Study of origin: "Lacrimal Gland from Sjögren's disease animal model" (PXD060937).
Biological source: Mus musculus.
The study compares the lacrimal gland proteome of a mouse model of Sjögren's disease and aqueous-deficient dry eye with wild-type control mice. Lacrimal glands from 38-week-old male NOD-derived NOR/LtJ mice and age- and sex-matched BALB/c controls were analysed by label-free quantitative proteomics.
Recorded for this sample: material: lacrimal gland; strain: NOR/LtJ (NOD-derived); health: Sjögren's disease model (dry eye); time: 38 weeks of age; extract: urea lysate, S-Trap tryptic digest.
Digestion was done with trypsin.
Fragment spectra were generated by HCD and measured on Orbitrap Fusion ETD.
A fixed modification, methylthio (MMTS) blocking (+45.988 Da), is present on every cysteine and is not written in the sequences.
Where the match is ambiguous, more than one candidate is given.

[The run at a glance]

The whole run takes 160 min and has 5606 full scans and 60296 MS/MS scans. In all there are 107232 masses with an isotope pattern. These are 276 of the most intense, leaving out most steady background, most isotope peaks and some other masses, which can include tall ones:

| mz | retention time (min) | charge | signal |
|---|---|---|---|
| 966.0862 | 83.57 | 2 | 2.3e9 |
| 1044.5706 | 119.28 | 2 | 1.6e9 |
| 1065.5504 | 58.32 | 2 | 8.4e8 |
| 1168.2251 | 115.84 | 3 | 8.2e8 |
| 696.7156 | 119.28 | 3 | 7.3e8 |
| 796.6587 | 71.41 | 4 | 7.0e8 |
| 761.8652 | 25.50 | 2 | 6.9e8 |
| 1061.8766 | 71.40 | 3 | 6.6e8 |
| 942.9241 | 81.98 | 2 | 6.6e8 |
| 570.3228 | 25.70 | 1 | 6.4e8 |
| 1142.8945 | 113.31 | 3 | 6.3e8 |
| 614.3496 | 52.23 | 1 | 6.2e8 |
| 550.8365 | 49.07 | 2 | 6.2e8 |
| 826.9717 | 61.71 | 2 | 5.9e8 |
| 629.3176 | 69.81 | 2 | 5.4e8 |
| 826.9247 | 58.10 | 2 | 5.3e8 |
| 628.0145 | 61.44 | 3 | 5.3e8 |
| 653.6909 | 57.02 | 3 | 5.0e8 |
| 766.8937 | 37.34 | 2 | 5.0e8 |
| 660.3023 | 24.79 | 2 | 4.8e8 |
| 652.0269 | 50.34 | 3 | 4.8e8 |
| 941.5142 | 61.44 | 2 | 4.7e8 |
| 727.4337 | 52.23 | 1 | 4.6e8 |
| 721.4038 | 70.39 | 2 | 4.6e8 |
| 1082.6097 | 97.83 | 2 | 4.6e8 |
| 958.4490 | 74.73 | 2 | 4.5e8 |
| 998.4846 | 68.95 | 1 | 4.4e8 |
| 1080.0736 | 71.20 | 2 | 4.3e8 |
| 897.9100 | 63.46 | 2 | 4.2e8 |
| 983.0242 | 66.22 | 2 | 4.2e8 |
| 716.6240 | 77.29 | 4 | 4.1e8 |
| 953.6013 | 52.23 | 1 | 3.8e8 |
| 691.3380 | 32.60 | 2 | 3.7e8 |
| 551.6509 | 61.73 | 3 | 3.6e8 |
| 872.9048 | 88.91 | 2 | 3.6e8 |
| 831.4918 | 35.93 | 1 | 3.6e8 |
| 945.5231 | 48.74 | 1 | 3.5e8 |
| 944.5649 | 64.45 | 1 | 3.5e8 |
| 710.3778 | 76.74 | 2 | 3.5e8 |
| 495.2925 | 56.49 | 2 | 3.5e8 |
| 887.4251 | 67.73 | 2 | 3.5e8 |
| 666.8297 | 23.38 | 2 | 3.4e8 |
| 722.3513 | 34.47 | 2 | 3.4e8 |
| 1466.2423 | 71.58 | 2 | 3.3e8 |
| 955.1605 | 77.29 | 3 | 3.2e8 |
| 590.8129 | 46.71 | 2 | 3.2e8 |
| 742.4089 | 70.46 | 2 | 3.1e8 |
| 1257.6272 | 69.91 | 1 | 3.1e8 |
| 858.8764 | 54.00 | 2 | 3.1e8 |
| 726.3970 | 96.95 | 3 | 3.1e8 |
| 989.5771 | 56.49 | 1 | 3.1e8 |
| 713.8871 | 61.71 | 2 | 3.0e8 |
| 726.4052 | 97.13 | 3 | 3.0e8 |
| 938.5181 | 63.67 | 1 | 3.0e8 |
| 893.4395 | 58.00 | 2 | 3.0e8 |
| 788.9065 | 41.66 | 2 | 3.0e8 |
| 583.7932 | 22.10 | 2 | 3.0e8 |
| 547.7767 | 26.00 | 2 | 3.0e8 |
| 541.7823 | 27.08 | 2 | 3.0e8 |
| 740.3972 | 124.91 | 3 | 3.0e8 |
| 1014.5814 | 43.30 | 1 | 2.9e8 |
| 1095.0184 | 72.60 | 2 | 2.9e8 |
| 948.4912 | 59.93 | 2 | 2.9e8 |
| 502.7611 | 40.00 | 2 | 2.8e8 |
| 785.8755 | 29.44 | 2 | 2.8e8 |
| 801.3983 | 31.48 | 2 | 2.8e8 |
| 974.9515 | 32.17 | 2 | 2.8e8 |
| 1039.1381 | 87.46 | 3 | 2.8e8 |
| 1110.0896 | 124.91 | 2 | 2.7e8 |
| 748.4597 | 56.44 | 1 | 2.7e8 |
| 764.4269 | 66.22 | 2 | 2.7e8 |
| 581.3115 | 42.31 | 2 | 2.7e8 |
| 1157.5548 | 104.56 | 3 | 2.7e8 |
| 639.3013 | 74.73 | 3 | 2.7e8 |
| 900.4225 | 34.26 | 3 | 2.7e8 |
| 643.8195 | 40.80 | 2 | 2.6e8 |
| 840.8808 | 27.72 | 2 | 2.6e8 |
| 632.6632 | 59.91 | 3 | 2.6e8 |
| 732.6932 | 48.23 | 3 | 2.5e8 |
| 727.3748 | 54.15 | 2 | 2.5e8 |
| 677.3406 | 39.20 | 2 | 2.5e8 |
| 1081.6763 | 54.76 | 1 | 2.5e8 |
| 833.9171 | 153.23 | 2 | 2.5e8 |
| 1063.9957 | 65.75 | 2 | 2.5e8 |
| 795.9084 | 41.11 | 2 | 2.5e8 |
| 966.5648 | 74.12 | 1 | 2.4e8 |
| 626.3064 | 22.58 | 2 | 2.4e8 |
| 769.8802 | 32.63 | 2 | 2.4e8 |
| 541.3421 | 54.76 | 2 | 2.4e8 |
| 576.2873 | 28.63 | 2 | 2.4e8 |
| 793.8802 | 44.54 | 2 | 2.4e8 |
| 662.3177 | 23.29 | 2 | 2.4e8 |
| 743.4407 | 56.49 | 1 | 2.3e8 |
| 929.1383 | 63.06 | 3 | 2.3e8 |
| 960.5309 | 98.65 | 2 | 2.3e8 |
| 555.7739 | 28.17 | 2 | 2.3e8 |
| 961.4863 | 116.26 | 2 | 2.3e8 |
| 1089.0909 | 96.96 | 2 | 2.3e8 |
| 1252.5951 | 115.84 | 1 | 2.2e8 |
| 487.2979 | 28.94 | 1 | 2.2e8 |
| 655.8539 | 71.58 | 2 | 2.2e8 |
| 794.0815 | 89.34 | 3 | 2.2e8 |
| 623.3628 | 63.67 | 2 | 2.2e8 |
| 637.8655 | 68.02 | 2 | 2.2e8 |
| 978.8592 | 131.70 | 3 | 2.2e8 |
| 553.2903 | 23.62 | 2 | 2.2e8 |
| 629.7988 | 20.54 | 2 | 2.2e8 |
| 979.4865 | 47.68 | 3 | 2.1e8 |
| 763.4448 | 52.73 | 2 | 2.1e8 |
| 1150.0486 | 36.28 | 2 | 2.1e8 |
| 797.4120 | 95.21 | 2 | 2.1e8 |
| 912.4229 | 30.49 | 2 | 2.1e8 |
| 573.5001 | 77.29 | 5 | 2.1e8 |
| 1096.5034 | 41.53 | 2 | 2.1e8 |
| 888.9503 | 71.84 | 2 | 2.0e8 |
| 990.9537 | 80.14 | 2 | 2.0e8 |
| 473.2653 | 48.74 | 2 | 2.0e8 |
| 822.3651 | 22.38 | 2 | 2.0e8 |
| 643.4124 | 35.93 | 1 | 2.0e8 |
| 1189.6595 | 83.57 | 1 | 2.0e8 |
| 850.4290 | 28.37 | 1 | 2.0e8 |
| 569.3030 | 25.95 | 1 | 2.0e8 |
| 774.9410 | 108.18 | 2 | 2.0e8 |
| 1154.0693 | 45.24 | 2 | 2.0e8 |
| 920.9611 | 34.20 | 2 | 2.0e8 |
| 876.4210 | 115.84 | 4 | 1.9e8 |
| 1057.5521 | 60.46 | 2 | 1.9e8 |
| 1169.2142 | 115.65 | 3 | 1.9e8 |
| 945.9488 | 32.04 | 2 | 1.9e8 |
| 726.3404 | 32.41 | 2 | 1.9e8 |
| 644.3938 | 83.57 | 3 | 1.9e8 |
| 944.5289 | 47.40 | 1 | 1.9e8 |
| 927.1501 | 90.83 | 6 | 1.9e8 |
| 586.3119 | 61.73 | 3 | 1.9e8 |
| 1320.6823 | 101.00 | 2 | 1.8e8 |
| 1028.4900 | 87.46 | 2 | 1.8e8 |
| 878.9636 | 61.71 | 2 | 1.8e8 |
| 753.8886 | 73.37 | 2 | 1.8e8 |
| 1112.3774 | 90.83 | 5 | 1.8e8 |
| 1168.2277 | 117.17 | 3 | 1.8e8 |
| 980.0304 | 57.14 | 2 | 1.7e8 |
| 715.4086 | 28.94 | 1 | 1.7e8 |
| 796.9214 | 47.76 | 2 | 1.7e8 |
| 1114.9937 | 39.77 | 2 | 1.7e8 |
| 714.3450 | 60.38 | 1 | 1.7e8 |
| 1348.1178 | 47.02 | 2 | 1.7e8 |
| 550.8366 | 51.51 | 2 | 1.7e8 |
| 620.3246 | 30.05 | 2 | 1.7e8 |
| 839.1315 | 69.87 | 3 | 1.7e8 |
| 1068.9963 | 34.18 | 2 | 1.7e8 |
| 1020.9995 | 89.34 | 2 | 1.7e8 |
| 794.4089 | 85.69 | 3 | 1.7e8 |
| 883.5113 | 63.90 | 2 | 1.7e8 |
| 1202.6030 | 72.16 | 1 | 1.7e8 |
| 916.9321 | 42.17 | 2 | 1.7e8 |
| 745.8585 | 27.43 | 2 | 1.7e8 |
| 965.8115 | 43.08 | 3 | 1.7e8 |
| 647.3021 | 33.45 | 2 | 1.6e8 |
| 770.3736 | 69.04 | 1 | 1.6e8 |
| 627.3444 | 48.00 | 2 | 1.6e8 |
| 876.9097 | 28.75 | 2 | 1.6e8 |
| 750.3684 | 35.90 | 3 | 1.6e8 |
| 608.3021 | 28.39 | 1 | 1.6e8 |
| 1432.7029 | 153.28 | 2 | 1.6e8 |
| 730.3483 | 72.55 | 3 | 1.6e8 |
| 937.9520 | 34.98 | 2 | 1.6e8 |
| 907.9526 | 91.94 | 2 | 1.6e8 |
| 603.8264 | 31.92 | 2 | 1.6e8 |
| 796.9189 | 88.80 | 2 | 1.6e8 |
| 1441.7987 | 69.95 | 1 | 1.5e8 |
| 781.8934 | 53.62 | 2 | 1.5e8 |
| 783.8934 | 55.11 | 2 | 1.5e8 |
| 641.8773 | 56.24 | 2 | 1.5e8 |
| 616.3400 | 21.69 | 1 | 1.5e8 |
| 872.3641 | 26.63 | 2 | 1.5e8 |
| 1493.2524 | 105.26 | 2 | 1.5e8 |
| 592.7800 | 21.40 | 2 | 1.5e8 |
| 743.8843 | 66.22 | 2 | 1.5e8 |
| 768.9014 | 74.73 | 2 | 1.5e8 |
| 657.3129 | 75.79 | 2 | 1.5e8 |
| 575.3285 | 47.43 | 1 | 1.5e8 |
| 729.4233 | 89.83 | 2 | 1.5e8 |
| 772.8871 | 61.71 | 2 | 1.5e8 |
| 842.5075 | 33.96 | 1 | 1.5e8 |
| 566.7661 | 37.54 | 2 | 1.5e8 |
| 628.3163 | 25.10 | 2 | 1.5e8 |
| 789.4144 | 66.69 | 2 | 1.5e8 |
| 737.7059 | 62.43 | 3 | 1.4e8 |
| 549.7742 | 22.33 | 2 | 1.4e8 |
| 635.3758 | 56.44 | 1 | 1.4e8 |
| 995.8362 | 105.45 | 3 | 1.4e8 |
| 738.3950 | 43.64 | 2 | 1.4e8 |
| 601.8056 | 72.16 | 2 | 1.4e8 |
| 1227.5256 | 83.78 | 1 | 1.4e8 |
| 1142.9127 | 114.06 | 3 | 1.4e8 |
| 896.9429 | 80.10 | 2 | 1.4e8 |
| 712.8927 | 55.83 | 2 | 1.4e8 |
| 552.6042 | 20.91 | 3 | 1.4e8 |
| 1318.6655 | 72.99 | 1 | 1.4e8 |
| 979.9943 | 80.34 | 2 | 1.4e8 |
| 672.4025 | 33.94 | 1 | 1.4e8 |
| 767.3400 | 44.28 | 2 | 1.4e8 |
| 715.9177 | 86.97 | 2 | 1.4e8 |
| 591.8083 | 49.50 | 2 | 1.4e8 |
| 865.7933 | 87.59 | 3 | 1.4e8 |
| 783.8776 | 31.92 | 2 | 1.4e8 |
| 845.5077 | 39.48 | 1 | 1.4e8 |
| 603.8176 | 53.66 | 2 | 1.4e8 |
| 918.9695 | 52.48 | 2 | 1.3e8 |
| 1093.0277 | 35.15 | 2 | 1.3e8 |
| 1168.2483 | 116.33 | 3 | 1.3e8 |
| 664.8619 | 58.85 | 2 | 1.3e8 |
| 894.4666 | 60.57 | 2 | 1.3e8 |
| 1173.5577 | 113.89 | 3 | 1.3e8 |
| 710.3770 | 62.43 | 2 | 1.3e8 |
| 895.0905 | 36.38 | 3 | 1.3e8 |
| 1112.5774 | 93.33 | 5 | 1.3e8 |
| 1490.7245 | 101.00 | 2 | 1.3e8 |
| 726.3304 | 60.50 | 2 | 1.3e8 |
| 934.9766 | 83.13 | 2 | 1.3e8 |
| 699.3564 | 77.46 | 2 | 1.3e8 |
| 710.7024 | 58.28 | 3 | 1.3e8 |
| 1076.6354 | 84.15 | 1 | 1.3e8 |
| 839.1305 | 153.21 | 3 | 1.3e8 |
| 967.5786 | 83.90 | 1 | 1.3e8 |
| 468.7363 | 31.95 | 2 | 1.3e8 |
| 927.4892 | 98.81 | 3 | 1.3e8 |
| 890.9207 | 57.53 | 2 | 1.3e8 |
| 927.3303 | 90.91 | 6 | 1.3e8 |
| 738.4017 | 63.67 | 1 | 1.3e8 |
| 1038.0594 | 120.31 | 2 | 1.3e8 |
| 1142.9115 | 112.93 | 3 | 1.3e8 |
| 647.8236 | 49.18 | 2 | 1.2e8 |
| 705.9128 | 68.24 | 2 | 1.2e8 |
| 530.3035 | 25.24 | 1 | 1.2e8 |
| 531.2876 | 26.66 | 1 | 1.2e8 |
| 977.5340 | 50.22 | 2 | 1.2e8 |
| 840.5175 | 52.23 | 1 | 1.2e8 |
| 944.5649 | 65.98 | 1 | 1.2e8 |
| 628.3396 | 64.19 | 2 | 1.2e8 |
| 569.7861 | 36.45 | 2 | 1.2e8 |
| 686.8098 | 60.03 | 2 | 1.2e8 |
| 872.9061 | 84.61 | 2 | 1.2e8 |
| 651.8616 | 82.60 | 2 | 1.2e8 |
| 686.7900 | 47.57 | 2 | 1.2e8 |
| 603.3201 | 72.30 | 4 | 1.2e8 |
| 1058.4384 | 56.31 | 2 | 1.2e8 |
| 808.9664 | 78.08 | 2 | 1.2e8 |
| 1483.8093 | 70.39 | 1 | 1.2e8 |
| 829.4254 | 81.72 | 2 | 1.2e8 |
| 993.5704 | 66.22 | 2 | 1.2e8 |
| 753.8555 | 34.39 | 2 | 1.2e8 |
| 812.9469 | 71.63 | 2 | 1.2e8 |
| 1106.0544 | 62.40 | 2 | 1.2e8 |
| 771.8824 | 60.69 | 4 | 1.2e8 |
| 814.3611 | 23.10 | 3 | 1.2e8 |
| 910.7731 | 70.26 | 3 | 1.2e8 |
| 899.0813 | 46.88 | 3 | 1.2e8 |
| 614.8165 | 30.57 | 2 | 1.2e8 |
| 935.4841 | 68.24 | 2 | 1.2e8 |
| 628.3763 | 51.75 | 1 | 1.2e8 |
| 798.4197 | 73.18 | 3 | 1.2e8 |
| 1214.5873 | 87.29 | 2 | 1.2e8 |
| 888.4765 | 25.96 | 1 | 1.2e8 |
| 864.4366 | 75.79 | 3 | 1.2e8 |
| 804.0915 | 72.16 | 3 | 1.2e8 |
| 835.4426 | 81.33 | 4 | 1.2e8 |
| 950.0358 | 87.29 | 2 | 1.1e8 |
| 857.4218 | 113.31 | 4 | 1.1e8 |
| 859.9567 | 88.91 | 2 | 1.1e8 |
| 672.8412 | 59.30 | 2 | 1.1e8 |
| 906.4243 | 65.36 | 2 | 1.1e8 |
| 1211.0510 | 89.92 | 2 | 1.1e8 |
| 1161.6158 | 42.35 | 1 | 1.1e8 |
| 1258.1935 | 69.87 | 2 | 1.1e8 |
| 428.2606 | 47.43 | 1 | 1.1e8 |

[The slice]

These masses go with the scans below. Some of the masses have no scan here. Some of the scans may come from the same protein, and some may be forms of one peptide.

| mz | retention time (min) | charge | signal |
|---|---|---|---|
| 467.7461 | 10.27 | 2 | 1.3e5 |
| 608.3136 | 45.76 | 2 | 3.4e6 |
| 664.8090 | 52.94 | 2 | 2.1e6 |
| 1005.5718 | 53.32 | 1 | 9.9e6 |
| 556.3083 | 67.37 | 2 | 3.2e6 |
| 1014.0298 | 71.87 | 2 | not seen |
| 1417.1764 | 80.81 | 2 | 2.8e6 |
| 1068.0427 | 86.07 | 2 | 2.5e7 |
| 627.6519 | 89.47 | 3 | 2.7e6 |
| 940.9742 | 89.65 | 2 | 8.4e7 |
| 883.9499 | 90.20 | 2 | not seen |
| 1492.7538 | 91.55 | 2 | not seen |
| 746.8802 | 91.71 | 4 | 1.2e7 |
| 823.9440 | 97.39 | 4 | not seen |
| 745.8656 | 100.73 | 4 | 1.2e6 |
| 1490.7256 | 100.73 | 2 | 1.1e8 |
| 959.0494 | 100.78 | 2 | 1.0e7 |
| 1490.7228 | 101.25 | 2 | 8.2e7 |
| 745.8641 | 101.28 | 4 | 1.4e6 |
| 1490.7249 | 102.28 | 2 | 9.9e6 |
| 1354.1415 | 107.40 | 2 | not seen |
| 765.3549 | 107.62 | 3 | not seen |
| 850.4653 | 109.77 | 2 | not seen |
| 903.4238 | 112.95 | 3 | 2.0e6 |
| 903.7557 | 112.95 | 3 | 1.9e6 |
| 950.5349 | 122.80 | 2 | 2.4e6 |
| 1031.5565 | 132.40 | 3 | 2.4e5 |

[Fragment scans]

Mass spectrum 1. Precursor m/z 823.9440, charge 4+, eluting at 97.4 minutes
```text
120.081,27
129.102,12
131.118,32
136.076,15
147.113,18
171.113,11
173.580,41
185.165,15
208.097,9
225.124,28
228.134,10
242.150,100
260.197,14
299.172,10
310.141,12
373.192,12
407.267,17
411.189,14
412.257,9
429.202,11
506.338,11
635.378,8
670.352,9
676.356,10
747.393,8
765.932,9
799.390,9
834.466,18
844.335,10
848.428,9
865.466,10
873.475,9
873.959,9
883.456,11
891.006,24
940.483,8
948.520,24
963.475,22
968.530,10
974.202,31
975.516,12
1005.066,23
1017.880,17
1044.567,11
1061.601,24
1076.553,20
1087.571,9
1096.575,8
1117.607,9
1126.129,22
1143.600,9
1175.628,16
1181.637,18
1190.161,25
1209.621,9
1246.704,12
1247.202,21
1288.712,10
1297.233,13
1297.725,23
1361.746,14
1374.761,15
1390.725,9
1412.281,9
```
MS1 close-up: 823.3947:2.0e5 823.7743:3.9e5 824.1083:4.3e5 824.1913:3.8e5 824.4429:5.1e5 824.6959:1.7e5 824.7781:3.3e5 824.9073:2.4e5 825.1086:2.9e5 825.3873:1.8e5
Top candidate: IQMPTETLQELLDLHRPIESEAIEVFLK, probability 99%
Protein: Guanylate-binding protein 2 (Gbp2, Q9Z0E6)
Fragment annotation:
242.15: b2
974.20: y25+++
225.12: b2-NH3
120.08: immonium F
1190.16: y20++
1061.60: y18++
948.52: y16++
891.01: y15++
1005.07: y17++
1297.73: y22++ iso1
1126.13: y19++
1247.20: y21++ iso1
834.47: y14++
1181.64: y20-NH3++
147.11: y1
407.27: y3
1017.88: y26+++
1374.76: y12
260.20: y2
1361.75: y23++
1297.23: y22++
129.10: y1-H2O
373.19: b3
1246.70: y21++
506.34: y4
429.20: PTET internal
1288.71: y22-NH3++
1117.61: y19-NH3++
765.93: y13++
1412.28: y24++
635.38: y5
Probably co-isolated: GVAALTSDPAVQAIVLDTASDVLDK, charge 3, m/z 823.77; its peaks: b3 228.13, b4 299.17, b5 412.26, y6 676.36, y7 747.39, b10 883.46, y9 963.48, y10 1076.55, y11 1175.63

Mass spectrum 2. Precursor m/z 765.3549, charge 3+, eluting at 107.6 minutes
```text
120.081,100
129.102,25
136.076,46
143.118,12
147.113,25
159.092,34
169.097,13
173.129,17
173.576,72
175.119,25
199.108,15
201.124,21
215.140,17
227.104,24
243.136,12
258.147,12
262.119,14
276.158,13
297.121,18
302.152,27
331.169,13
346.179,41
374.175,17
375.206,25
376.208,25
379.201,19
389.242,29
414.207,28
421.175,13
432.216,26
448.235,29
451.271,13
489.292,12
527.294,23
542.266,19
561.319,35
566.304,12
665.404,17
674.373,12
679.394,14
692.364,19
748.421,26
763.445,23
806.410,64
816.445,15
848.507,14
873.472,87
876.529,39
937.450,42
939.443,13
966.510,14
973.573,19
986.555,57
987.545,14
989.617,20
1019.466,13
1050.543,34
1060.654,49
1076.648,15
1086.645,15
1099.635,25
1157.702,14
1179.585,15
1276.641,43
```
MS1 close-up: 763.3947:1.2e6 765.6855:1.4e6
Top candidate: ATFMYEQFPELMNMLWSR, probability 99%
Protein: Clathrin interactor 1 (Clint1, Q5SUH6)
Fragment annotation:
120.08: immonium F
806.41: y6
136.08: immonium Y
1276.64: y10
937.45: y7
561.32: y4
159.09: immonium W
1050.54: y8
448.24: y3
302.15: b3-H2O
175.12: y1
692.36: y5
374.18: FPE internal
1179.59: y9
421.18: YEQ internal

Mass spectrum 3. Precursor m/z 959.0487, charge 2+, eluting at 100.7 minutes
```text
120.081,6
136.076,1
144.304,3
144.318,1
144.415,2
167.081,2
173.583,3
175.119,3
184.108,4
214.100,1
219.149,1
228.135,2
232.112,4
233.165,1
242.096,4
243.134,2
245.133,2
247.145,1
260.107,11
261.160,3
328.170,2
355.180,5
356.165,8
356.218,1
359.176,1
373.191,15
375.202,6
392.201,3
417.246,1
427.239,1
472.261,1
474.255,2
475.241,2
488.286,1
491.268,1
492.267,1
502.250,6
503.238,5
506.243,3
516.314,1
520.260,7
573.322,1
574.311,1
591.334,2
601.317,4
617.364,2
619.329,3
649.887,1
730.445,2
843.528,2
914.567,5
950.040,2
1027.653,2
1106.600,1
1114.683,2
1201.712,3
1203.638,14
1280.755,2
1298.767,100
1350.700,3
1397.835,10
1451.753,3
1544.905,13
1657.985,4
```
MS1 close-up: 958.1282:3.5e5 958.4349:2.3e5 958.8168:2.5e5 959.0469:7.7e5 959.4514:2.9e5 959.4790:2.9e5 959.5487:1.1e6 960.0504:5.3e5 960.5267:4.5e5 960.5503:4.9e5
Top candidate: QMIFVPSSIALLTVLER, probability 99%
Protein: Estradiol 17-beta-dehydrogenase 11 (Hsd17b11, Q9EQ06)
Fragment annotation:
1298.77: y12
373.19: b3
1544.91: y14
260.11: b2
1397.84: y13
356.17: b3-NH3
520.26: b4
120.08: immonium F
502.25: b4-H2O
503.24: b4-NH3
355.18: b3-H2O
914.57: y8
232.11: a2
242.10: b2-H2O
1657.99: y15
601.32: b5-H2O
1201.71: y11
261.16: IF internal
175.12: y1
619.33: b5
392.20: MIF internal
1280.76: y12-H2O
950.04: precursor-H2O++
243.13: LE internal
1114.68: y10
1027.65: y9
843.53: y7
730.45: y6
591.33: a5
617.36: y5
245.13: MI internal
492.27: a4
233.17: IF-CO internal
219.15: FV-CO internal
516.31: y4
417.25: y3
649.89: y12++
247.15: FV internal
491.27: MIFV internal

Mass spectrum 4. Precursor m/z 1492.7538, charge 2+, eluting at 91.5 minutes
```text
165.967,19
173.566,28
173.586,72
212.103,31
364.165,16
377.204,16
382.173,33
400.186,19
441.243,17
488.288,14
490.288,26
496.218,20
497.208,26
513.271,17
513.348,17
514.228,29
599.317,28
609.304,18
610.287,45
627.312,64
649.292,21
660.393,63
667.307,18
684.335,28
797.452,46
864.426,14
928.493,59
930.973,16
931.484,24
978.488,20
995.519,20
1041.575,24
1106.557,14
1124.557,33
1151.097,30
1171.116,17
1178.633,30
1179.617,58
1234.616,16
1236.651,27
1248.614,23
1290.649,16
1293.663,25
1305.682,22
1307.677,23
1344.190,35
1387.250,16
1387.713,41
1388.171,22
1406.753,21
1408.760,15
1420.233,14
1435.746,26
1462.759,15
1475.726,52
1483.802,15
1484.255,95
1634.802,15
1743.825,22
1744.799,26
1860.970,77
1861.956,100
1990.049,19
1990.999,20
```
Top candidate: NPSTNLGPTLEPEEVVEHLMHGILTEK, probability 99%
Protein: Estradiol 17-beta-dehydrogenase 11 (Hsd17b11, Q9EQ06)
Fragment annotation:
1484.26: precursor-NH3++
1860.97: y16
627.31: b6
660.39: y6
928.49: y8
1179.62: y21++
797.45: y7
610.29: b6-NH3
1124.56: b11
382.17: b4-H2O
212.10: b2
1178.63: y10
1151.10: y20++
514.23: b5
684.34: b7
599.32: a6
490.29: y4
1435.75: y26++
497.21: b5-NH3
1041.58: y9
1307.68: y11
1406.75: y12
496.22: b5-H2O
995.52: b10
978.49: b10-NH3
400.19: b4
667.31: b7-NH3
609.30: b6-H2O
513.27: PSTNL internal
930.97: y16++
377.20: y3
1290.65: y11-NH3
864.43: b9-H2O
1106.56: b11-H2O

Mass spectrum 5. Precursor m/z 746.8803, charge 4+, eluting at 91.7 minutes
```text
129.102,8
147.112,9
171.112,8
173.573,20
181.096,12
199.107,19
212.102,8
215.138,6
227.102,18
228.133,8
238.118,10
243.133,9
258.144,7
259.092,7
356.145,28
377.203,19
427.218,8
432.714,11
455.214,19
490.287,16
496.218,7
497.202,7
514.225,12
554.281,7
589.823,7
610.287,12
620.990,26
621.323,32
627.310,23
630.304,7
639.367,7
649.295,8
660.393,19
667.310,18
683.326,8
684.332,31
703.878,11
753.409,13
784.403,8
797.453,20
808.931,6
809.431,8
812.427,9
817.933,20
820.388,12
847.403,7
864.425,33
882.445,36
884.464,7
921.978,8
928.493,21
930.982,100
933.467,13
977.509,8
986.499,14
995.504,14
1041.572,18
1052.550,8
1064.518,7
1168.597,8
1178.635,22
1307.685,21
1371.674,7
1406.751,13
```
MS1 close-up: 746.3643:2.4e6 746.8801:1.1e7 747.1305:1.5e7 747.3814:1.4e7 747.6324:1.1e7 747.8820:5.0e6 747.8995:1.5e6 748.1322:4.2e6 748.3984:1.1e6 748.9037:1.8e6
The same neutral mass as scan 4, in a different charge state and at about the same time. Shared peaks include that scan's y6, y7, y8, y9, y10, y11, y12 and y16++.
Top candidate: NPSTNLGPTLEPEEVVEHLMHGILTEK, probability 99%
Protein: Estradiol 17-beta-dehydrogenase 11 (Hsd17b11, Q9EQ06)
Fragment annotation:
930.98: y16++
864.43: b9-H2O
621.32: y16+++ iso1
684.33: b7
356.15: EPE internal
620.99: y16+++
627.31: b6
1178.64: y10
1307.69: y11
928.49: y8
797.45: y7
817.93: y14++
660.39: y6
199.11: PT internal
377.20: y3
455.21: PEEV internal
667.31: b7-NH3
1041.57: y9
227.10: EP internal
490.29: y4
995.50: precursor+++
986.50: y17-H2O++
1406.75: y12
753.41: y13++
514.23: b5
610.29: b6-NH3
181.10: PT-H2O internal
703.88: y12++
147.11: y1
243.13: LE internal
921.98: y16-H2O++
683.33: PEEVVE internal
171.11: LG internal
129.10: y1-H2O
809.43: y14-H2O++ iso1
977.51: b10-H2O
228.13: NL internal
212.10: b2
496.22: b5-H2O
589.82: y10++
258.14: y2-H2O
497.20: b5-NH3
554.28: PEEVV internal
259.09: EE internal
215.14: TL internal
808.93: y14-H2O++

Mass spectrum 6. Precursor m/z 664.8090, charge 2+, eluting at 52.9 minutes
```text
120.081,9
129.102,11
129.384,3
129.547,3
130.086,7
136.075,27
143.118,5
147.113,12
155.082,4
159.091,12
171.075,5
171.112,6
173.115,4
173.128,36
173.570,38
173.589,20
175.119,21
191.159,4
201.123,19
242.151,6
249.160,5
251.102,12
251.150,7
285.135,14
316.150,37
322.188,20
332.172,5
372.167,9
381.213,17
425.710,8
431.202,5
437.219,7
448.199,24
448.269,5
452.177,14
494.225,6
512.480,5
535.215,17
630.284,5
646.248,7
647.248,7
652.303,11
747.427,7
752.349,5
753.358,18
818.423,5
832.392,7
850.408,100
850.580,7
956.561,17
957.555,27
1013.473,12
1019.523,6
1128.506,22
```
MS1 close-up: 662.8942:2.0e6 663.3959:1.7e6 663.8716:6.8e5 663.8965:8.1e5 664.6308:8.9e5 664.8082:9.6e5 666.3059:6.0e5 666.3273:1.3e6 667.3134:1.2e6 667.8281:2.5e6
Top candidate: SLDYPTSAFGDR, probability 99%
Protein: Protein LEG1 homolog (Leg1, Q8C6C9)
Fragment annotation:
850.41: y8
316.15: b3
173.13: a2
136.08: immonium Y
1128.51: y10
175.12: y1
201.12: b2
753.36: y7
1013.47: y9
652.30: y6
120.08: immonium F
425.71: y8++
832.39: y8-H2O

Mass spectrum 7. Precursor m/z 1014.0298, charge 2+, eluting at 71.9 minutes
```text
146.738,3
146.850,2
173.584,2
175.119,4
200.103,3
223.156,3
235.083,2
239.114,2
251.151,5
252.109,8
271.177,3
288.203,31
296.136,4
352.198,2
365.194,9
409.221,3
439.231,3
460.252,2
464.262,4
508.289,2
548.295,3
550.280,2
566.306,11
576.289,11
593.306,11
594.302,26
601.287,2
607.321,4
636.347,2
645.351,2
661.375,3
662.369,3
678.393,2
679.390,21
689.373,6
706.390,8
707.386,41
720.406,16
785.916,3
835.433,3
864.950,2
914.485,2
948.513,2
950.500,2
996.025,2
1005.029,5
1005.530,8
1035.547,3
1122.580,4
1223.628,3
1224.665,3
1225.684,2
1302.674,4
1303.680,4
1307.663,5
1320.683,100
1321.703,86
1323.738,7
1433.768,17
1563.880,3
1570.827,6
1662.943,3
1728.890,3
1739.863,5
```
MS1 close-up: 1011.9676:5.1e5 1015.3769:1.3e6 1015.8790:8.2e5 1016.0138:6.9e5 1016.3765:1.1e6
Top candidate: AGAVGTHLPTSSLDIFGDLR, probability 99%
Protein: Signal peptidase complex catalytic subunit SEC11C (Sec11c, Q9D8V7)
Fragment annotation:
1320.68: y12
707.39: b8
288.20: y2
594.30: b7
679.39: a8
1433.77: y13
720.41: y6
566.31: a7
576.29: b7-H2O
1005.53: precursor-H2O++ iso1
689.37: b8-H2O
1570.83: y14
251.15: HL internal
1307.66: b14
1739.86: b18
1005.03: precursor-H2O++
175.12: y1
607.32: y5
1303.68: y12-H2O iso1
1302.67: y12-H2O
296.14: GTH internal
1122.58: y10
1035.55: y9
409.22: GTHL internal
223.16: HL-CO internal
1223.63: y11
271.18: y2-NH3
439.23: b6-H2O
1728.89: y16
785.92: y14++
200.10: b3
835.43: y7
864.95: y16++
460.25: y4
914.49: y17++
352.20: THL internal
239.11: TH internal
601.29: PTSSLD internal
948.51: y8
Probably co-isolated: NHLVEIPPNLPSSLVELR, charge 2, m/z 1014.07; its peaks: b2 252.11, b3 365.19, b4 464.26, b5 593.31, b6 706.39, y14 1563.88, y15 1662.94

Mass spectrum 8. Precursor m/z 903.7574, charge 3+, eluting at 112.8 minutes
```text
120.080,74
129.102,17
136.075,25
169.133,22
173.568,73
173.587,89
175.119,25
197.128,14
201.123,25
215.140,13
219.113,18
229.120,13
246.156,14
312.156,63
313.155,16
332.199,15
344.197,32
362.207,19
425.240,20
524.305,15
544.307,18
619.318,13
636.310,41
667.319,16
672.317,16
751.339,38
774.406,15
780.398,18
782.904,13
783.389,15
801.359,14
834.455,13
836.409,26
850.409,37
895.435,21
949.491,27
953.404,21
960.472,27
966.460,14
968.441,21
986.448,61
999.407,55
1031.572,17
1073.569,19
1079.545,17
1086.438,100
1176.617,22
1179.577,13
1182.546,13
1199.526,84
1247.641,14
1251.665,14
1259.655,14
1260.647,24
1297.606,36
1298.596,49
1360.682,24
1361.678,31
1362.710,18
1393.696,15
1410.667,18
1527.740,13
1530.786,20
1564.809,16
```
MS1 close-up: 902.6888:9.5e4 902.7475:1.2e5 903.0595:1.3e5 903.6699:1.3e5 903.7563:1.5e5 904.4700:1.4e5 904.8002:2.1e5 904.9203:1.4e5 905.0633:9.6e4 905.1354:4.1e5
Top candidate: ISN[Deamidated]GGLEEGQPVDLVLSCVDNFEAR at M+1, probability 90%
Protein: Ubiquitin-like modifier-activating enzyme 5 (Uba5, Q8VE47)
Fragment annotation:
1086.44: y9
1199.53: y10
120.08: immonium F
312.16: PVD internal
986.45: b10
999.41: y8
1298.60: y11
636.31: y5
751.34: y6
850.41: y7
1297.61: b13
201.12: b2
175.12: y1
169.13: PV-CO internal
968.44: b10-H2O
425.24: PVDL internal
1410.67: b14
672.32: b7
524.31: PVDLV internal
197.13: PV internal
246.16: y2
801.36: b8
1182.55: b12
229.12: DL internal

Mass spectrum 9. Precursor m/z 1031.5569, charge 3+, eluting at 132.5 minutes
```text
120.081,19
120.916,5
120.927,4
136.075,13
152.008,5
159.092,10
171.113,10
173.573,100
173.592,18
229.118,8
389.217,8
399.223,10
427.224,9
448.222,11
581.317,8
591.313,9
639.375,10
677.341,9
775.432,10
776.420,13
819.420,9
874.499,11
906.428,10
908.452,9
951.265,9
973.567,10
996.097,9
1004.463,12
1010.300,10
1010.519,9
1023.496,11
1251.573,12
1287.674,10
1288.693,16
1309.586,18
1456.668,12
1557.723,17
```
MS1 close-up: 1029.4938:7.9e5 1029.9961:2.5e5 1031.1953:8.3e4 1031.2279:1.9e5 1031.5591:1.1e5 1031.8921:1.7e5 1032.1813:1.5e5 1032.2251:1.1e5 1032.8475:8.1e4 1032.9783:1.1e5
Top candidate: TDPLVLVFVESLYSQLGQEVVAILESSR at M+1, probability 90%
Protein: Bifunctional heparan sulfate N-deacetylase/N-sulfotransferase 1 (Ndst1, Q3UHN9)
Fragment annotation:
120.08: immonium F
136.08: immonium Y
874.50: y8
775.43: y7
639.38: b6
1287.67: y12
399.22: a4
973.57: y9
591.31: y5
427.22: b4

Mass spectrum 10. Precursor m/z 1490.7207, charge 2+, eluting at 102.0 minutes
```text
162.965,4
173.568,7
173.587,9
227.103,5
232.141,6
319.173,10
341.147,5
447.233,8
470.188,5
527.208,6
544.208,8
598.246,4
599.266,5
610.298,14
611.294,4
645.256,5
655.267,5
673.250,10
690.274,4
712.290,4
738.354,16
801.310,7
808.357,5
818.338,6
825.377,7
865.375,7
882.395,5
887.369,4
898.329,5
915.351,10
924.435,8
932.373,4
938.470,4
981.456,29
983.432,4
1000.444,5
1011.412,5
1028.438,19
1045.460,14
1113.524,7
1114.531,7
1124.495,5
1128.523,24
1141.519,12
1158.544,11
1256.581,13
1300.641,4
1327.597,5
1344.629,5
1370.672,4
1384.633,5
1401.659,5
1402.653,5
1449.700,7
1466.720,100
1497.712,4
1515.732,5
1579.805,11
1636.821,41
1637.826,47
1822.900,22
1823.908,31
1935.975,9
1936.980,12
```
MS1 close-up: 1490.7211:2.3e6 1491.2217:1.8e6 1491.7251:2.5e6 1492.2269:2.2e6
Top candidate: YGPENEQNLLWGLPLQFGWQYQSGR, probability 99%
Protein: Protein LEG1 homolog (Leg1, Q8C6C9)
Fragment annotation:
1466.72: y12
1637.83: y14 iso1
1636.82: y14
1823.91: y15 iso1
981.46: y8
1128.52: y9
1822.90: y15
1028.44: b9-NH3
738.35: y6
610.30: y5
1045.46: b9
1256.58: y10
1936.98: y16 iso1
1141.52: b10-NH3
1158.54: b10
1579.81: y13
915.35: b8-NH3
673.25: b6-NH3
319.17: y3
1935.98: y16
544.21: b5-NH3
924.44: y7
447.23: y4
1449.70: y12-NH3
801.31: b7-NH3
232.14: y2
818.34: b7
1327.60: b11-NH3
227.10: PE internal
1402.65: b12 iso1
341.15: PEN internal
470.19: PENE internal
1344.63: b11
1384.63: b12-NH3
1401.66: b12
932.37: b8
690.27: b6
712.29: PENEQN internal
1497.71: b13-NH3
598.25: PENEQ internal

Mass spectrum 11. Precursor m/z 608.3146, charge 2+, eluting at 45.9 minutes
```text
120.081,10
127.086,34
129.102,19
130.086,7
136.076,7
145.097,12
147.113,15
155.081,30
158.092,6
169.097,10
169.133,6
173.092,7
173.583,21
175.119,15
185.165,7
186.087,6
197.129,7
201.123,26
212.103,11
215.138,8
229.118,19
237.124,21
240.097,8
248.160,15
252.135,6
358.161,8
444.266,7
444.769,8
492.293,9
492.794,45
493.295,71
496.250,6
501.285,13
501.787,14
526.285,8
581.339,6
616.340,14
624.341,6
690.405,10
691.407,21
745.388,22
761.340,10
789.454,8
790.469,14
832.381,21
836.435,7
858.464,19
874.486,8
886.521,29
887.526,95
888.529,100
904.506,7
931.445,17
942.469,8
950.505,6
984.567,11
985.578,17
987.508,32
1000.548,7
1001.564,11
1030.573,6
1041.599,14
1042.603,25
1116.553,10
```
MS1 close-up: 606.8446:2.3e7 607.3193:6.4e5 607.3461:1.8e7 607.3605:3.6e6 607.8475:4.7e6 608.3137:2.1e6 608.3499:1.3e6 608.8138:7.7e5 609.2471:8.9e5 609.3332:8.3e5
Top candidate: VEELEQELAR, probability 99%
Protein: Ubiquitin-like modifier-activating enzyme 5 (Uba5, Q8VE47)
Fragment annotation:
987.51: y8
201.12: a2
745.39: y6
229.12: b2
858.46: y7
175.12: y1
616.34: y5
1116.55: y9
358.16: b3
158.09: y1-NH3

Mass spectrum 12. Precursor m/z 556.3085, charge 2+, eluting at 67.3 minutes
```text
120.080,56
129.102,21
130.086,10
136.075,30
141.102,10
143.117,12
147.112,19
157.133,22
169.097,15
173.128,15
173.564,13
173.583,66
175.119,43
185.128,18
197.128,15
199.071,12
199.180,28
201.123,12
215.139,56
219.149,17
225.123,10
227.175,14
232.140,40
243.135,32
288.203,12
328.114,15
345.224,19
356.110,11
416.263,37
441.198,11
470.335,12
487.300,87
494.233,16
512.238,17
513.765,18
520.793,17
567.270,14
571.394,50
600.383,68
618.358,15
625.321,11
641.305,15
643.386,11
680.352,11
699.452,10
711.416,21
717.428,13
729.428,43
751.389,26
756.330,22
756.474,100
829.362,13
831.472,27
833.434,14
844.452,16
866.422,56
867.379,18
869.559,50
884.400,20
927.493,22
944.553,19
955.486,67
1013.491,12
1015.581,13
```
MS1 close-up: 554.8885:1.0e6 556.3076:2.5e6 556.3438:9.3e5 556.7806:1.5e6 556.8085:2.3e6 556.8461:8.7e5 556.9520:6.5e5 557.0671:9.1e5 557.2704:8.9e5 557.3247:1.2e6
Top candidate: ALT[Dehydrated]DELAALGR, probability 90%
Protein: Estradiol 17-beta-dehydrogenase 11 (Hsd17b11, Q9EQ06)
Fragment annotation:
487.30: y5
600.38: y6
729.43: y7
175.12: y1
232.14: y2
416.26: y4
927.49: y9
157.13: a2
711.42: y7-H2O
345.22: y3
185.13: b2
520.79: y10++
512.24: b5
844.45: y8
328.11: T[Dehydrated]DE internal
625.32: b6
441.20: LT[Dehydrated]DE internal

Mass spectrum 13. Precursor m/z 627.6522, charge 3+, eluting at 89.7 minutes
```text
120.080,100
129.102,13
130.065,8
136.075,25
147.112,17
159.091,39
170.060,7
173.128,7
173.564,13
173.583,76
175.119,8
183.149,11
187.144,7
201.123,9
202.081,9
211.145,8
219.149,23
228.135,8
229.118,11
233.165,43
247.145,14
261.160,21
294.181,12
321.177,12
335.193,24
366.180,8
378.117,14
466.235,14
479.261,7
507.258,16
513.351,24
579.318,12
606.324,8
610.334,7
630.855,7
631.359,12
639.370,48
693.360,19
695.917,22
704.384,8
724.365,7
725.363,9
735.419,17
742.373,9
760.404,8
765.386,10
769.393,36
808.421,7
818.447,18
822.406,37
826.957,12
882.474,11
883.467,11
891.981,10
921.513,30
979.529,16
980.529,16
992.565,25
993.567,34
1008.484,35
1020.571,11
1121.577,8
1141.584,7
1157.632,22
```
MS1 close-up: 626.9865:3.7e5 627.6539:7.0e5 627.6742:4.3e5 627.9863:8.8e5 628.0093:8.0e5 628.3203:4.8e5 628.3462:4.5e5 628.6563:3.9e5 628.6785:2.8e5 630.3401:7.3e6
Top candidate: NSGSLSLTLWENLMSTK, probability 99%
Protein: Protein LEG1 homolog (Leg1, Q8C6C9)
Fragment annotation:
159.09: immonium W
822.41: y7
1008.48: y8
335.19: y3
693.36: y6
147.11: y1
466.24: y4
129.10: y1-H2O
579.32: y5
742.37: b8-H2O
202.08: b2
1121.58: y9

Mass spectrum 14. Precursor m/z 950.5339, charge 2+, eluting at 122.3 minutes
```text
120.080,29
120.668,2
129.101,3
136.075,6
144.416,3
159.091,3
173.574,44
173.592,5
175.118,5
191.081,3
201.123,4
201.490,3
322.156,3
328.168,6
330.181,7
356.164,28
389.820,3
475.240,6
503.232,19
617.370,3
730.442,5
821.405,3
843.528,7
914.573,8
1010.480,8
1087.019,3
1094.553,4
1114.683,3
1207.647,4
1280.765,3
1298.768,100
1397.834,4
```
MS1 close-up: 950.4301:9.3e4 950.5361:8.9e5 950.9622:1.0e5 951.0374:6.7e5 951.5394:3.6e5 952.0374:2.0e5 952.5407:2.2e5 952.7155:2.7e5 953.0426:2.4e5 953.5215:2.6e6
Compared with scan 3, this peptide measures about 17.03 Da lighter. The peaks in common include that scan's y1, y6, y7, y8, y10, y12 and y13. Moved by the same mass: scan 3's b3 to 356.16, b4 to 503.23.
Top candidate: [Gln->pyro-Glu]-QMIFVPSSIALLTVLER, probability 99%
Protein: Estradiol 17-beta-dehydrogenase 11 (Hsd17b11, Q9EQ06)
Fragment annotation:
1298.77: y12
120.08: immonium F
356.16: b3
503.23: b4
914.57: y8
843.53: y7
328.17: a3
475.24: a4
175.12: y1
730.44: y6
1397.83: y13
201.12: SI internal
1114.68: y10
1280.77: y12-H2O

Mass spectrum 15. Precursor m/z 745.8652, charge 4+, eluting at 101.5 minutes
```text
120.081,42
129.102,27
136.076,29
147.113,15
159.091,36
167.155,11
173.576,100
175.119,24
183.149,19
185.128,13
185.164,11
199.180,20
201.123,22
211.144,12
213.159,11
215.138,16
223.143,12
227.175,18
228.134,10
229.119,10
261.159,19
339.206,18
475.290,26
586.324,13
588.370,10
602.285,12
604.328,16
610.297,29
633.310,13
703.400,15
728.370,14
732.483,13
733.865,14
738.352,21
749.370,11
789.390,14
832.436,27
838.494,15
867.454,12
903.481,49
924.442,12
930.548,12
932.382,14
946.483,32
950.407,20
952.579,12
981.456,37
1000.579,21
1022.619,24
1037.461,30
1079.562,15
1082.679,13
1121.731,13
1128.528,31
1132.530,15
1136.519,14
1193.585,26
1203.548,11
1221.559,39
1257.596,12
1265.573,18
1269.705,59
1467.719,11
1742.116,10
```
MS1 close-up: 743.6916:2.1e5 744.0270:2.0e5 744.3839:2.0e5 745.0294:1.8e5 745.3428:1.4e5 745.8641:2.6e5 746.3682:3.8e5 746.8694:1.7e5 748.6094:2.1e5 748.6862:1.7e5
Same neutral mass as scan 10, at another charge and at about the same time. The peaks in common include scan 10's b8, y5, y6, y7, y8 and y9.
Top candidate: YGPENEQNLLWGLPLQFGWQYQSGR, probability 90%
Protein: Protein LEG1 homolog (Leg1, Q8C6C9)
Fragment annotation:
120.08: immonium F
981.46: y8
159.09: immonium W
1128.53: y9
136.08: immonium Y
610.30: y5
175.12: y1
738.35: y6
339.21: PLQ internal
733.87: y12++
932.38: b8
924.44: y7

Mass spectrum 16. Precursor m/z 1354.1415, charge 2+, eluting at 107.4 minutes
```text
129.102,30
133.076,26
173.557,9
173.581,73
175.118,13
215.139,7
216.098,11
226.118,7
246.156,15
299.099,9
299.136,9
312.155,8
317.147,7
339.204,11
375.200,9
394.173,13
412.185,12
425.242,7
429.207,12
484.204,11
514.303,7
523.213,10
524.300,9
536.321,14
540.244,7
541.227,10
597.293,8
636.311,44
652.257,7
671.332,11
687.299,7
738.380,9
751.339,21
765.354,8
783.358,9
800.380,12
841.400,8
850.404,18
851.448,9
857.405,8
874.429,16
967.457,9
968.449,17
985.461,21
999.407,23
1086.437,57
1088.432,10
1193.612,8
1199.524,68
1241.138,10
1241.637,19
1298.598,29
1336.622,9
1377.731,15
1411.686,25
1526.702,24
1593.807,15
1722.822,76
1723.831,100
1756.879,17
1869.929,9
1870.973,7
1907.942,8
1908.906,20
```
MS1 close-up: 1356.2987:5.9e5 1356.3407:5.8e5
Top candidate: ISNGGLEEGQPVDLVLSCVDNFEAR, probability 98%
Protein: Ubiquitin-like modifier-activating enzyme 5 (Uba5, Q8VE47)
Fragment annotation:
1723.83: y15 iso1
1722.82: y15
1199.52: y10
1086.44: y9
636.31: y5
1298.60: y11
1411.69: y12
1526.70: y13
999.41: y8
751.34: y6
985.46: b10
850.40: y7
246.16: y2
175.12: y1
429.21: b5
412.19: b5-NH3
800.38: b8
671.33: b7
375.20: y3
967.46: b10-H2O
783.36: b8-NH3
312.16: PVD internal
857.41: b9
425.24: PVDL internal
226.12: QP internal

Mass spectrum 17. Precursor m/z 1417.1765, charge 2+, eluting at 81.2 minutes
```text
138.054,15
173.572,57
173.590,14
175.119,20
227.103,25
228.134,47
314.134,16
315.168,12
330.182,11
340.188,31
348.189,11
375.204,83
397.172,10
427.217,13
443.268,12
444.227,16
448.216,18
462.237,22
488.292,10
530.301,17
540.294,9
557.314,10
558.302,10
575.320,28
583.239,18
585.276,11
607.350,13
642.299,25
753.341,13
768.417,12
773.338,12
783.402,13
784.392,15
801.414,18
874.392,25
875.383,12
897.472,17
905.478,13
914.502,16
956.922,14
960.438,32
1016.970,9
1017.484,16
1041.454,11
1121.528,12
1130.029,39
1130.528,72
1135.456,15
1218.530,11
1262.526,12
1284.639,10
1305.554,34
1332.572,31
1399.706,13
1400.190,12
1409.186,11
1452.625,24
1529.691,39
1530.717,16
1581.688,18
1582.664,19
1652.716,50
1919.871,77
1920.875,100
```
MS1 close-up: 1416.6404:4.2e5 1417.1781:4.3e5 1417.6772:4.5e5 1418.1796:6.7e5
Top candidate: LNFLSPELPAVAEFSTNETMGHSADR, probability 99%
Protein: Trifunctional enzyme subunit beta, mitochondrial (Hadhb, Q99JY0)
Fragment annotation:
1920.88: y18 iso1
375.20: b3
1919.87: y18
1130.53: y21++ iso1
1652.72: y15
228.13: b2
1130.03: y21++
1305.55: y12
960.44: y18++
340.19: PEL internal
575.32: b5
227.10: PE internal
874.39: y8
642.30: y6
1452.63: y13
462.24: NFLS internal
175.12: y1
448.22: y4
801.41: b7
1581.69: y14
897.47: b8-NH3
314.13: SPE internal
914.50: b8
784.39: b7-NH3
783.40: b7-H2O
427.22: LSPE internal
607.35: PELPAV internal
1121.53: y21-NH3++
773.34: y7
1218.53: y11
585.28: y5
558.30: b5-NH3
488.29: b4
557.31: b5-H2O
1016.97: y19++

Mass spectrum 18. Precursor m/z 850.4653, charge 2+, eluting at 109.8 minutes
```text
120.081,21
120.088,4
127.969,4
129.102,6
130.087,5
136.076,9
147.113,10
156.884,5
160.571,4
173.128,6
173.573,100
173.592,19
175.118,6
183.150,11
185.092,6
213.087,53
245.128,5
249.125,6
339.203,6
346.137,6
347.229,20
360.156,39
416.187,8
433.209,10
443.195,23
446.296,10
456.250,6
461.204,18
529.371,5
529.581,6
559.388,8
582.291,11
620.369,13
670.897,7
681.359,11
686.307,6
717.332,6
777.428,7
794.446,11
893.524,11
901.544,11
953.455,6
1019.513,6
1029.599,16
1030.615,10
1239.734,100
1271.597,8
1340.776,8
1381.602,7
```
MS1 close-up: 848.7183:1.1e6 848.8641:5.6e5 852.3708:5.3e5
Top candidate: PDFTPLQNEVLVSLK, probability 99%
Protein: Protein LEG1 homolog (Leg1, Q8C6C9)
Fragment annotation:
1239.73: y11
213.09: b2
360.16: b3
443.20: b4-H2O
120.08: immonium F
347.23: y3
461.20: b4
1029.60: y9
620.37: y11++
582.29: PLQNE internal
681.36: PLQNEV internal
901.54: y8
433.21: a4
147.11: y1
446.30: y4
559.39: y5
1340.78: y12
670.90: y12++
249.13: FT internal
129.10: y1-H2O
339.20: PLQ internal
185.09: a2
130.09: y1-NH3

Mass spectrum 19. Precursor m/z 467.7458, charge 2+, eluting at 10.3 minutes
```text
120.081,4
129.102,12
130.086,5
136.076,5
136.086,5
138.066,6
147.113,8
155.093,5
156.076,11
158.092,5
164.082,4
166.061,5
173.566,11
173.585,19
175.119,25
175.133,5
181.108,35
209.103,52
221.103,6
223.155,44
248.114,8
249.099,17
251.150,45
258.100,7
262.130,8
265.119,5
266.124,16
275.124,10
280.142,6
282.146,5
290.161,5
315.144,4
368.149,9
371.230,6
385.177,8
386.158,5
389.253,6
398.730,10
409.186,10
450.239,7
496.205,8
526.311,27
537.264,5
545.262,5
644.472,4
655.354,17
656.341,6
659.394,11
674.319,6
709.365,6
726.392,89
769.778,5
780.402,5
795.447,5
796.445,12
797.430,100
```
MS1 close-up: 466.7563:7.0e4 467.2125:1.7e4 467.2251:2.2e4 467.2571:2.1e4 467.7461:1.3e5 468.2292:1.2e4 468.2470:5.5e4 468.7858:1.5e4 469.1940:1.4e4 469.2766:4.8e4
Top candidate: HAAEHTLR, probability 99%
Protein: Ubiquitin-like modifier-activating enzyme 5 (Uba5, Q8VE47)
Fragment annotation:
797.43: y7
726.39: y6
209.10: b2
181.11: a2
526.31: y4
175.12: y1
655.35: y5
409.19: b4
262.13: b3-H2O
280.14: b3
709.37: y6-NH3
389.25: y3
780.40: y7-NH3
158.09: y1-NH3
315.14: b6-H2O++

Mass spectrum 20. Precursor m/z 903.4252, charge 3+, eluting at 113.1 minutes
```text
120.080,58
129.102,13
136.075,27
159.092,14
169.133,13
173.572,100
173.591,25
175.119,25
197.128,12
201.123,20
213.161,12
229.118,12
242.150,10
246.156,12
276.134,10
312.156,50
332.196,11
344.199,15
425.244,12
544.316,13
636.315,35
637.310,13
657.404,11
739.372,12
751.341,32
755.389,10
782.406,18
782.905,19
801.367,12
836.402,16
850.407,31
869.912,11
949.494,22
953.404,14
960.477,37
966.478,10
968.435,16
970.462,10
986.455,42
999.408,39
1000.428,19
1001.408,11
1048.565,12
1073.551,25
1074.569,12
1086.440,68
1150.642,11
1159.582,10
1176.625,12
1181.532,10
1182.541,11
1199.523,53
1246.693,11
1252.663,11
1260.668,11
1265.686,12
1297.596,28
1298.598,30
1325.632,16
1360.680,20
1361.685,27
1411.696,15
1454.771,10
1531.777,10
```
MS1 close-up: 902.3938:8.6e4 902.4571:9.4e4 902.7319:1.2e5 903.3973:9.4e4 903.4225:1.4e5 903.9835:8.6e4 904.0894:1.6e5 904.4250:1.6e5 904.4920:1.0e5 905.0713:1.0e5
Relative to scan 16, the neutral mass is about 0.99 Da heavier. The peaks in common include that scan's y5, y6, y7, y8, y9, y10, y11 and y12. Moved by the same mass: scan 16's b8 to 801.37, b10 to 986.46.
Top candidate: ISN[Deamidated]GGLEEGQPVDLVLSCVDNFEAR, probability 90%
Protein: Ubiquitin-like modifier-activating enzyme 5 (Uba5, Q8VE47)
Fragment annotation:
1086.44: y9
120.08: immonium F
1199.52: y10
312.16: PVD internal
986.46: b10
999.41: y8
636.32: y5
751.34: y6
850.41: y7
1298.60: y11
1297.60: b13
175.12: y1
201.12: b2
968.44: b10-H2O
1411.70: y12
246.16: y2
425.24: PVDL internal
801.37: b8
1182.54: y10-H2O iso1
1181.53: y10-H2O

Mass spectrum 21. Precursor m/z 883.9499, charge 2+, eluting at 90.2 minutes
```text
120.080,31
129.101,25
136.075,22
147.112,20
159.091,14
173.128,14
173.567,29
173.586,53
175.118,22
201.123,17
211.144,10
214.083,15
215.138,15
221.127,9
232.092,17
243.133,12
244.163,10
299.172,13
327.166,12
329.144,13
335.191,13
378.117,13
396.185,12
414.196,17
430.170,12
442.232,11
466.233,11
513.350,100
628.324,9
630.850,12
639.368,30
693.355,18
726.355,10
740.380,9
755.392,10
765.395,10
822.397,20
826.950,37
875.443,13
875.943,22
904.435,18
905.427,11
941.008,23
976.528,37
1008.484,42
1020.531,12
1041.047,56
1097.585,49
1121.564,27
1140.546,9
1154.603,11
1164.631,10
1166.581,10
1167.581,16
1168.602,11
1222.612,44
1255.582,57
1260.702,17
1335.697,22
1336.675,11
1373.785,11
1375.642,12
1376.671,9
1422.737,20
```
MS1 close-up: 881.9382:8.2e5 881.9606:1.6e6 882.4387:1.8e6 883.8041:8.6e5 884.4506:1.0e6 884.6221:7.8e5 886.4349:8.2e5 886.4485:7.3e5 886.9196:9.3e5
Against scan 13, the neutral mass is about 114.05 Da lighter. Shared peaks include scan 13's y1, y3, y4, y6, y7, y8 and y9.
Top candidate: SGSLSLTLWENLMSTK, probability 99%
Protein: Protein LEG1 homolog (Leg1, Q8C6C9)
Fragment annotation:
1222.61: y10
1008.48: y8
1121.56: y9
129.10: y1-H2O
1335.70: y11
875.94: precursor-NH3++ iso1
1422.74: y12
822.40: y7
147.11: y1
693.36: y6
232.09: b3
414.20: b5-H2O
214.08: b3-H2O
159.09: immonium W
335.19: y3
875.44: precursor-NH3++
327.17: b4-H2O
430.17: WEN internal
466.23: y4
628.32: b7-H2O

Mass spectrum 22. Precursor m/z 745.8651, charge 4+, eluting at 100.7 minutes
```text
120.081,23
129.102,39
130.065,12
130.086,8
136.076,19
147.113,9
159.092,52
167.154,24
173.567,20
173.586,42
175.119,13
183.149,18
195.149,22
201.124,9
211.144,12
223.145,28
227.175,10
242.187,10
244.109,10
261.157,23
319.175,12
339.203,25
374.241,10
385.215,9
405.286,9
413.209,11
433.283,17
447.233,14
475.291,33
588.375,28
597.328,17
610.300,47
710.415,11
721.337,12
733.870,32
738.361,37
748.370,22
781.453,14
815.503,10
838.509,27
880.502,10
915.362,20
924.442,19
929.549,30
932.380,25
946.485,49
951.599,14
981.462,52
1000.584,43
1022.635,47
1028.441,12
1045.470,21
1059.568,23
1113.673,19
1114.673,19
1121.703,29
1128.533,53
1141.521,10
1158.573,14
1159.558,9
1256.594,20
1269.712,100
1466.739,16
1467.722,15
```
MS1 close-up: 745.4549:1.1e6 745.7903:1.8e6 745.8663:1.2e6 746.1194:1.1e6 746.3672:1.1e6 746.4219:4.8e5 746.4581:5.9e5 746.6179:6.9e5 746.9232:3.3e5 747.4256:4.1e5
The same precursor as scan 15. Recurring here: scan 15's b8, y1, y5, y6, y7, y8, y9 and y12++.
Top candidate: YGPENEQNLLWGLPLQFGWQYQSGR, probability 99%
Protein: Protein LEG1 homolog (Leg1, Q8C6C9)
Fragment annotation:
1128.53: y9
159.09: immonium W
981.46: y8
610.30: y5
738.36: y6
733.87: y12++
932.38: b8
339.20: PLQ internal
120.08: immonium F
1045.47: b9
1256.59: y10
915.36: b8-NH3
924.44: y7
136.08: immonium Y
1466.74: y12
447.23: y4
175.12: y1
1028.44: b9-NH3
319.18: y3
721.34: y6-NH3
1141.52: b10-NH3

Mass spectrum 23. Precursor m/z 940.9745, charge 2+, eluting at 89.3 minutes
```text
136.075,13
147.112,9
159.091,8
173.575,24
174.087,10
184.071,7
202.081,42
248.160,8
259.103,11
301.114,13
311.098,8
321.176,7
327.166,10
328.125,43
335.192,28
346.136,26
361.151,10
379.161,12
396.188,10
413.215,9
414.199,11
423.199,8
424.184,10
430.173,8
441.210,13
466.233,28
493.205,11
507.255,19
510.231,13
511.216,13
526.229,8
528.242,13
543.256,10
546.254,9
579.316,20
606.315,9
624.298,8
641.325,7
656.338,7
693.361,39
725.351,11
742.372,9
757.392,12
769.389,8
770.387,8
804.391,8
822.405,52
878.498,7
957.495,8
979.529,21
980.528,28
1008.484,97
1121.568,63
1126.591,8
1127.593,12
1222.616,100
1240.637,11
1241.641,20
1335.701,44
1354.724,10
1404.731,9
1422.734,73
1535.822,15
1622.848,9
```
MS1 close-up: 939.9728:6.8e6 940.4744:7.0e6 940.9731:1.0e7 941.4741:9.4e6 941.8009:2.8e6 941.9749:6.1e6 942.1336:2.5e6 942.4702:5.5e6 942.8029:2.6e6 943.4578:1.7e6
The same neutral mass as scan 13, at another charge and at about the same time. Recurring here: that scan's y1, y3, y4, y5, y6, y7, y8 and y9.
Top candidate: NSGSLSLTLWENLMSTK, probability 99%
Protein: Protein LEG1 homolog (Leg1, Q8C6C9)
Fragment annotation:
1222.62: y10
1008.48: y8
1422.73: y12
1121.57: y9
822.41: y7
1335.70: y11
328.13: b4-H2O
202.08: b2
693.36: y6
335.19: y3
466.23: y4
346.14: b4
579.32: y5
1535.82: y13
441.21: b5-H2O
528.24: b6-H2O
259.10: b3
174.09: a2
543.26: LWEN internal
147.11: y1
1622.85: y14
742.37: b8-H2O
1404.73: y12-H2O
546.25: b6
804.39: y7-H2O
248.16: y2
159.09: immonium W
430.17: WEN internal
641.33: b7-H2O
184.07: b2-H2O
Probably co-isolated: YSQFINFPIYVWSSK, charge 2, m/z 939.97; its peaks: y3 321.18, b3 379.16, y4 507.26, b4 526.23, y6 769.39, y8 979.53, y9 1126.59, y10 1240.64

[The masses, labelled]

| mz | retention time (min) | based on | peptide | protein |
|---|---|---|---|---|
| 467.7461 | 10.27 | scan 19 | HAAEHTLR | Uba5 |
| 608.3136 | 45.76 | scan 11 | VEELEQELAR | Uba5 |
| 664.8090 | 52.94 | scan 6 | SLDYPTSAFGDR | Leg1 |
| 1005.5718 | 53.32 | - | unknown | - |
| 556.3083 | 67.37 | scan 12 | ALT[Dehydrated]DELAALGR | Hsd17b11 |
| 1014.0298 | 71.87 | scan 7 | AGAVGTHLPTSSLDIFGDLR | Sec11c |
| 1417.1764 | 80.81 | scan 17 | LNFLSPELPAVAEFSTNETMGHSADR | Hadhb |
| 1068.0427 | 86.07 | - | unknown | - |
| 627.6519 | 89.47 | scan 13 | NSGSLSLTLWENLMSTK | Leg1 |
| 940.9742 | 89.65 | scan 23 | NSGSLSLTLWENLMSTK | Leg1 |
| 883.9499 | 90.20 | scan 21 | SGSLSLTLWENLMSTK | Leg1 |
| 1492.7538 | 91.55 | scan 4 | NPSTNLGPTLEPEEVVEHLMHGILTEK | Hsd17b11 |
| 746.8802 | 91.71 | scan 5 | NPSTNLGPTLEPEEVVEHLMHGILTEK | Hsd17b11 |
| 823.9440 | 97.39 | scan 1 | IQMPTETLQELLDLHRPIESEAIEVFLK | Gbp2 |
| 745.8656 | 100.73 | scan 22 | YGPENEQNLLWGLPLQFGWQYQSGR | Leg1 |
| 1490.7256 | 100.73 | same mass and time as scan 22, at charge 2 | YGPENEQNLLWGLPLQFGWQYQSGR | Leg1 |
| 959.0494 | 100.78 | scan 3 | QMIFVPSSIALLTVLER | Hsd17b11 |
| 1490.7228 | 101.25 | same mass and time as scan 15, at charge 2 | YGPENEQNLLWGLPLQFGWQYQSGR | Leg1 |
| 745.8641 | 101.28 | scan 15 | YGPENEQNLLWGLPLQFGWQYQSGR | Leg1 |
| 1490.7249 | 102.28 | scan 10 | YGPENEQNLLWGLPLQFGWQYQSGR | Leg1 |
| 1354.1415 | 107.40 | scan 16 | ISNGGLEEGQPVDLVLSCVDNFEAR | Uba5 |
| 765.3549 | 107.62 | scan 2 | ATFMYEQFPELMNMLWSR | Clint1 |
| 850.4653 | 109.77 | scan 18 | PDFTPLQNEVLVSLK | Leg1 |
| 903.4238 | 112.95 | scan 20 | ISN[Deamidated]GGLEEGQPVDLVLSCVDNFEAR | Uba5 |
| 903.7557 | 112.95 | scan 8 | ISN[Deamidated]GGLEEGQPVDLVLSCVDNFEAR at M+1 | Uba5 |
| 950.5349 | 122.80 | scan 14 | [Gln->pyro-Glu]-QMIFVPSSIALLTVLER | Hsd17b11 |
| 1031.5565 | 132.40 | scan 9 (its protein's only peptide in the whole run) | TDPLVLVFVESLYSQLGQEVVAILESSR at M+1 | Ndst1 (rests on one peptide) |

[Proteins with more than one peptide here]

- Scans 3, 4, 5, 12 and 14: 3 peptides of Estradiol 17-beta-dehydrogenase 11 (Hsd17b11, Q9EQ06). These scans cover residues 198-208 and 228-271 of its 298 residues.
- Scans 6, 10, 13, 15, 18, 21, 22 and 23: 5 peptides of Protein LEG1 homolog (Leg1, Q8C6C9). These scans cover residues 78-102, 214-225, 281-295 and 303-319 of its 337 residues.
- Scans 8, 11, 16, 19 and 20: 3 peptides of Ubiquitin-like modifier-activating enzyme 5 (Uba5, Q8VE47). These scans cover residues 12-21, 127-134 and 162-186 of its 403 residues.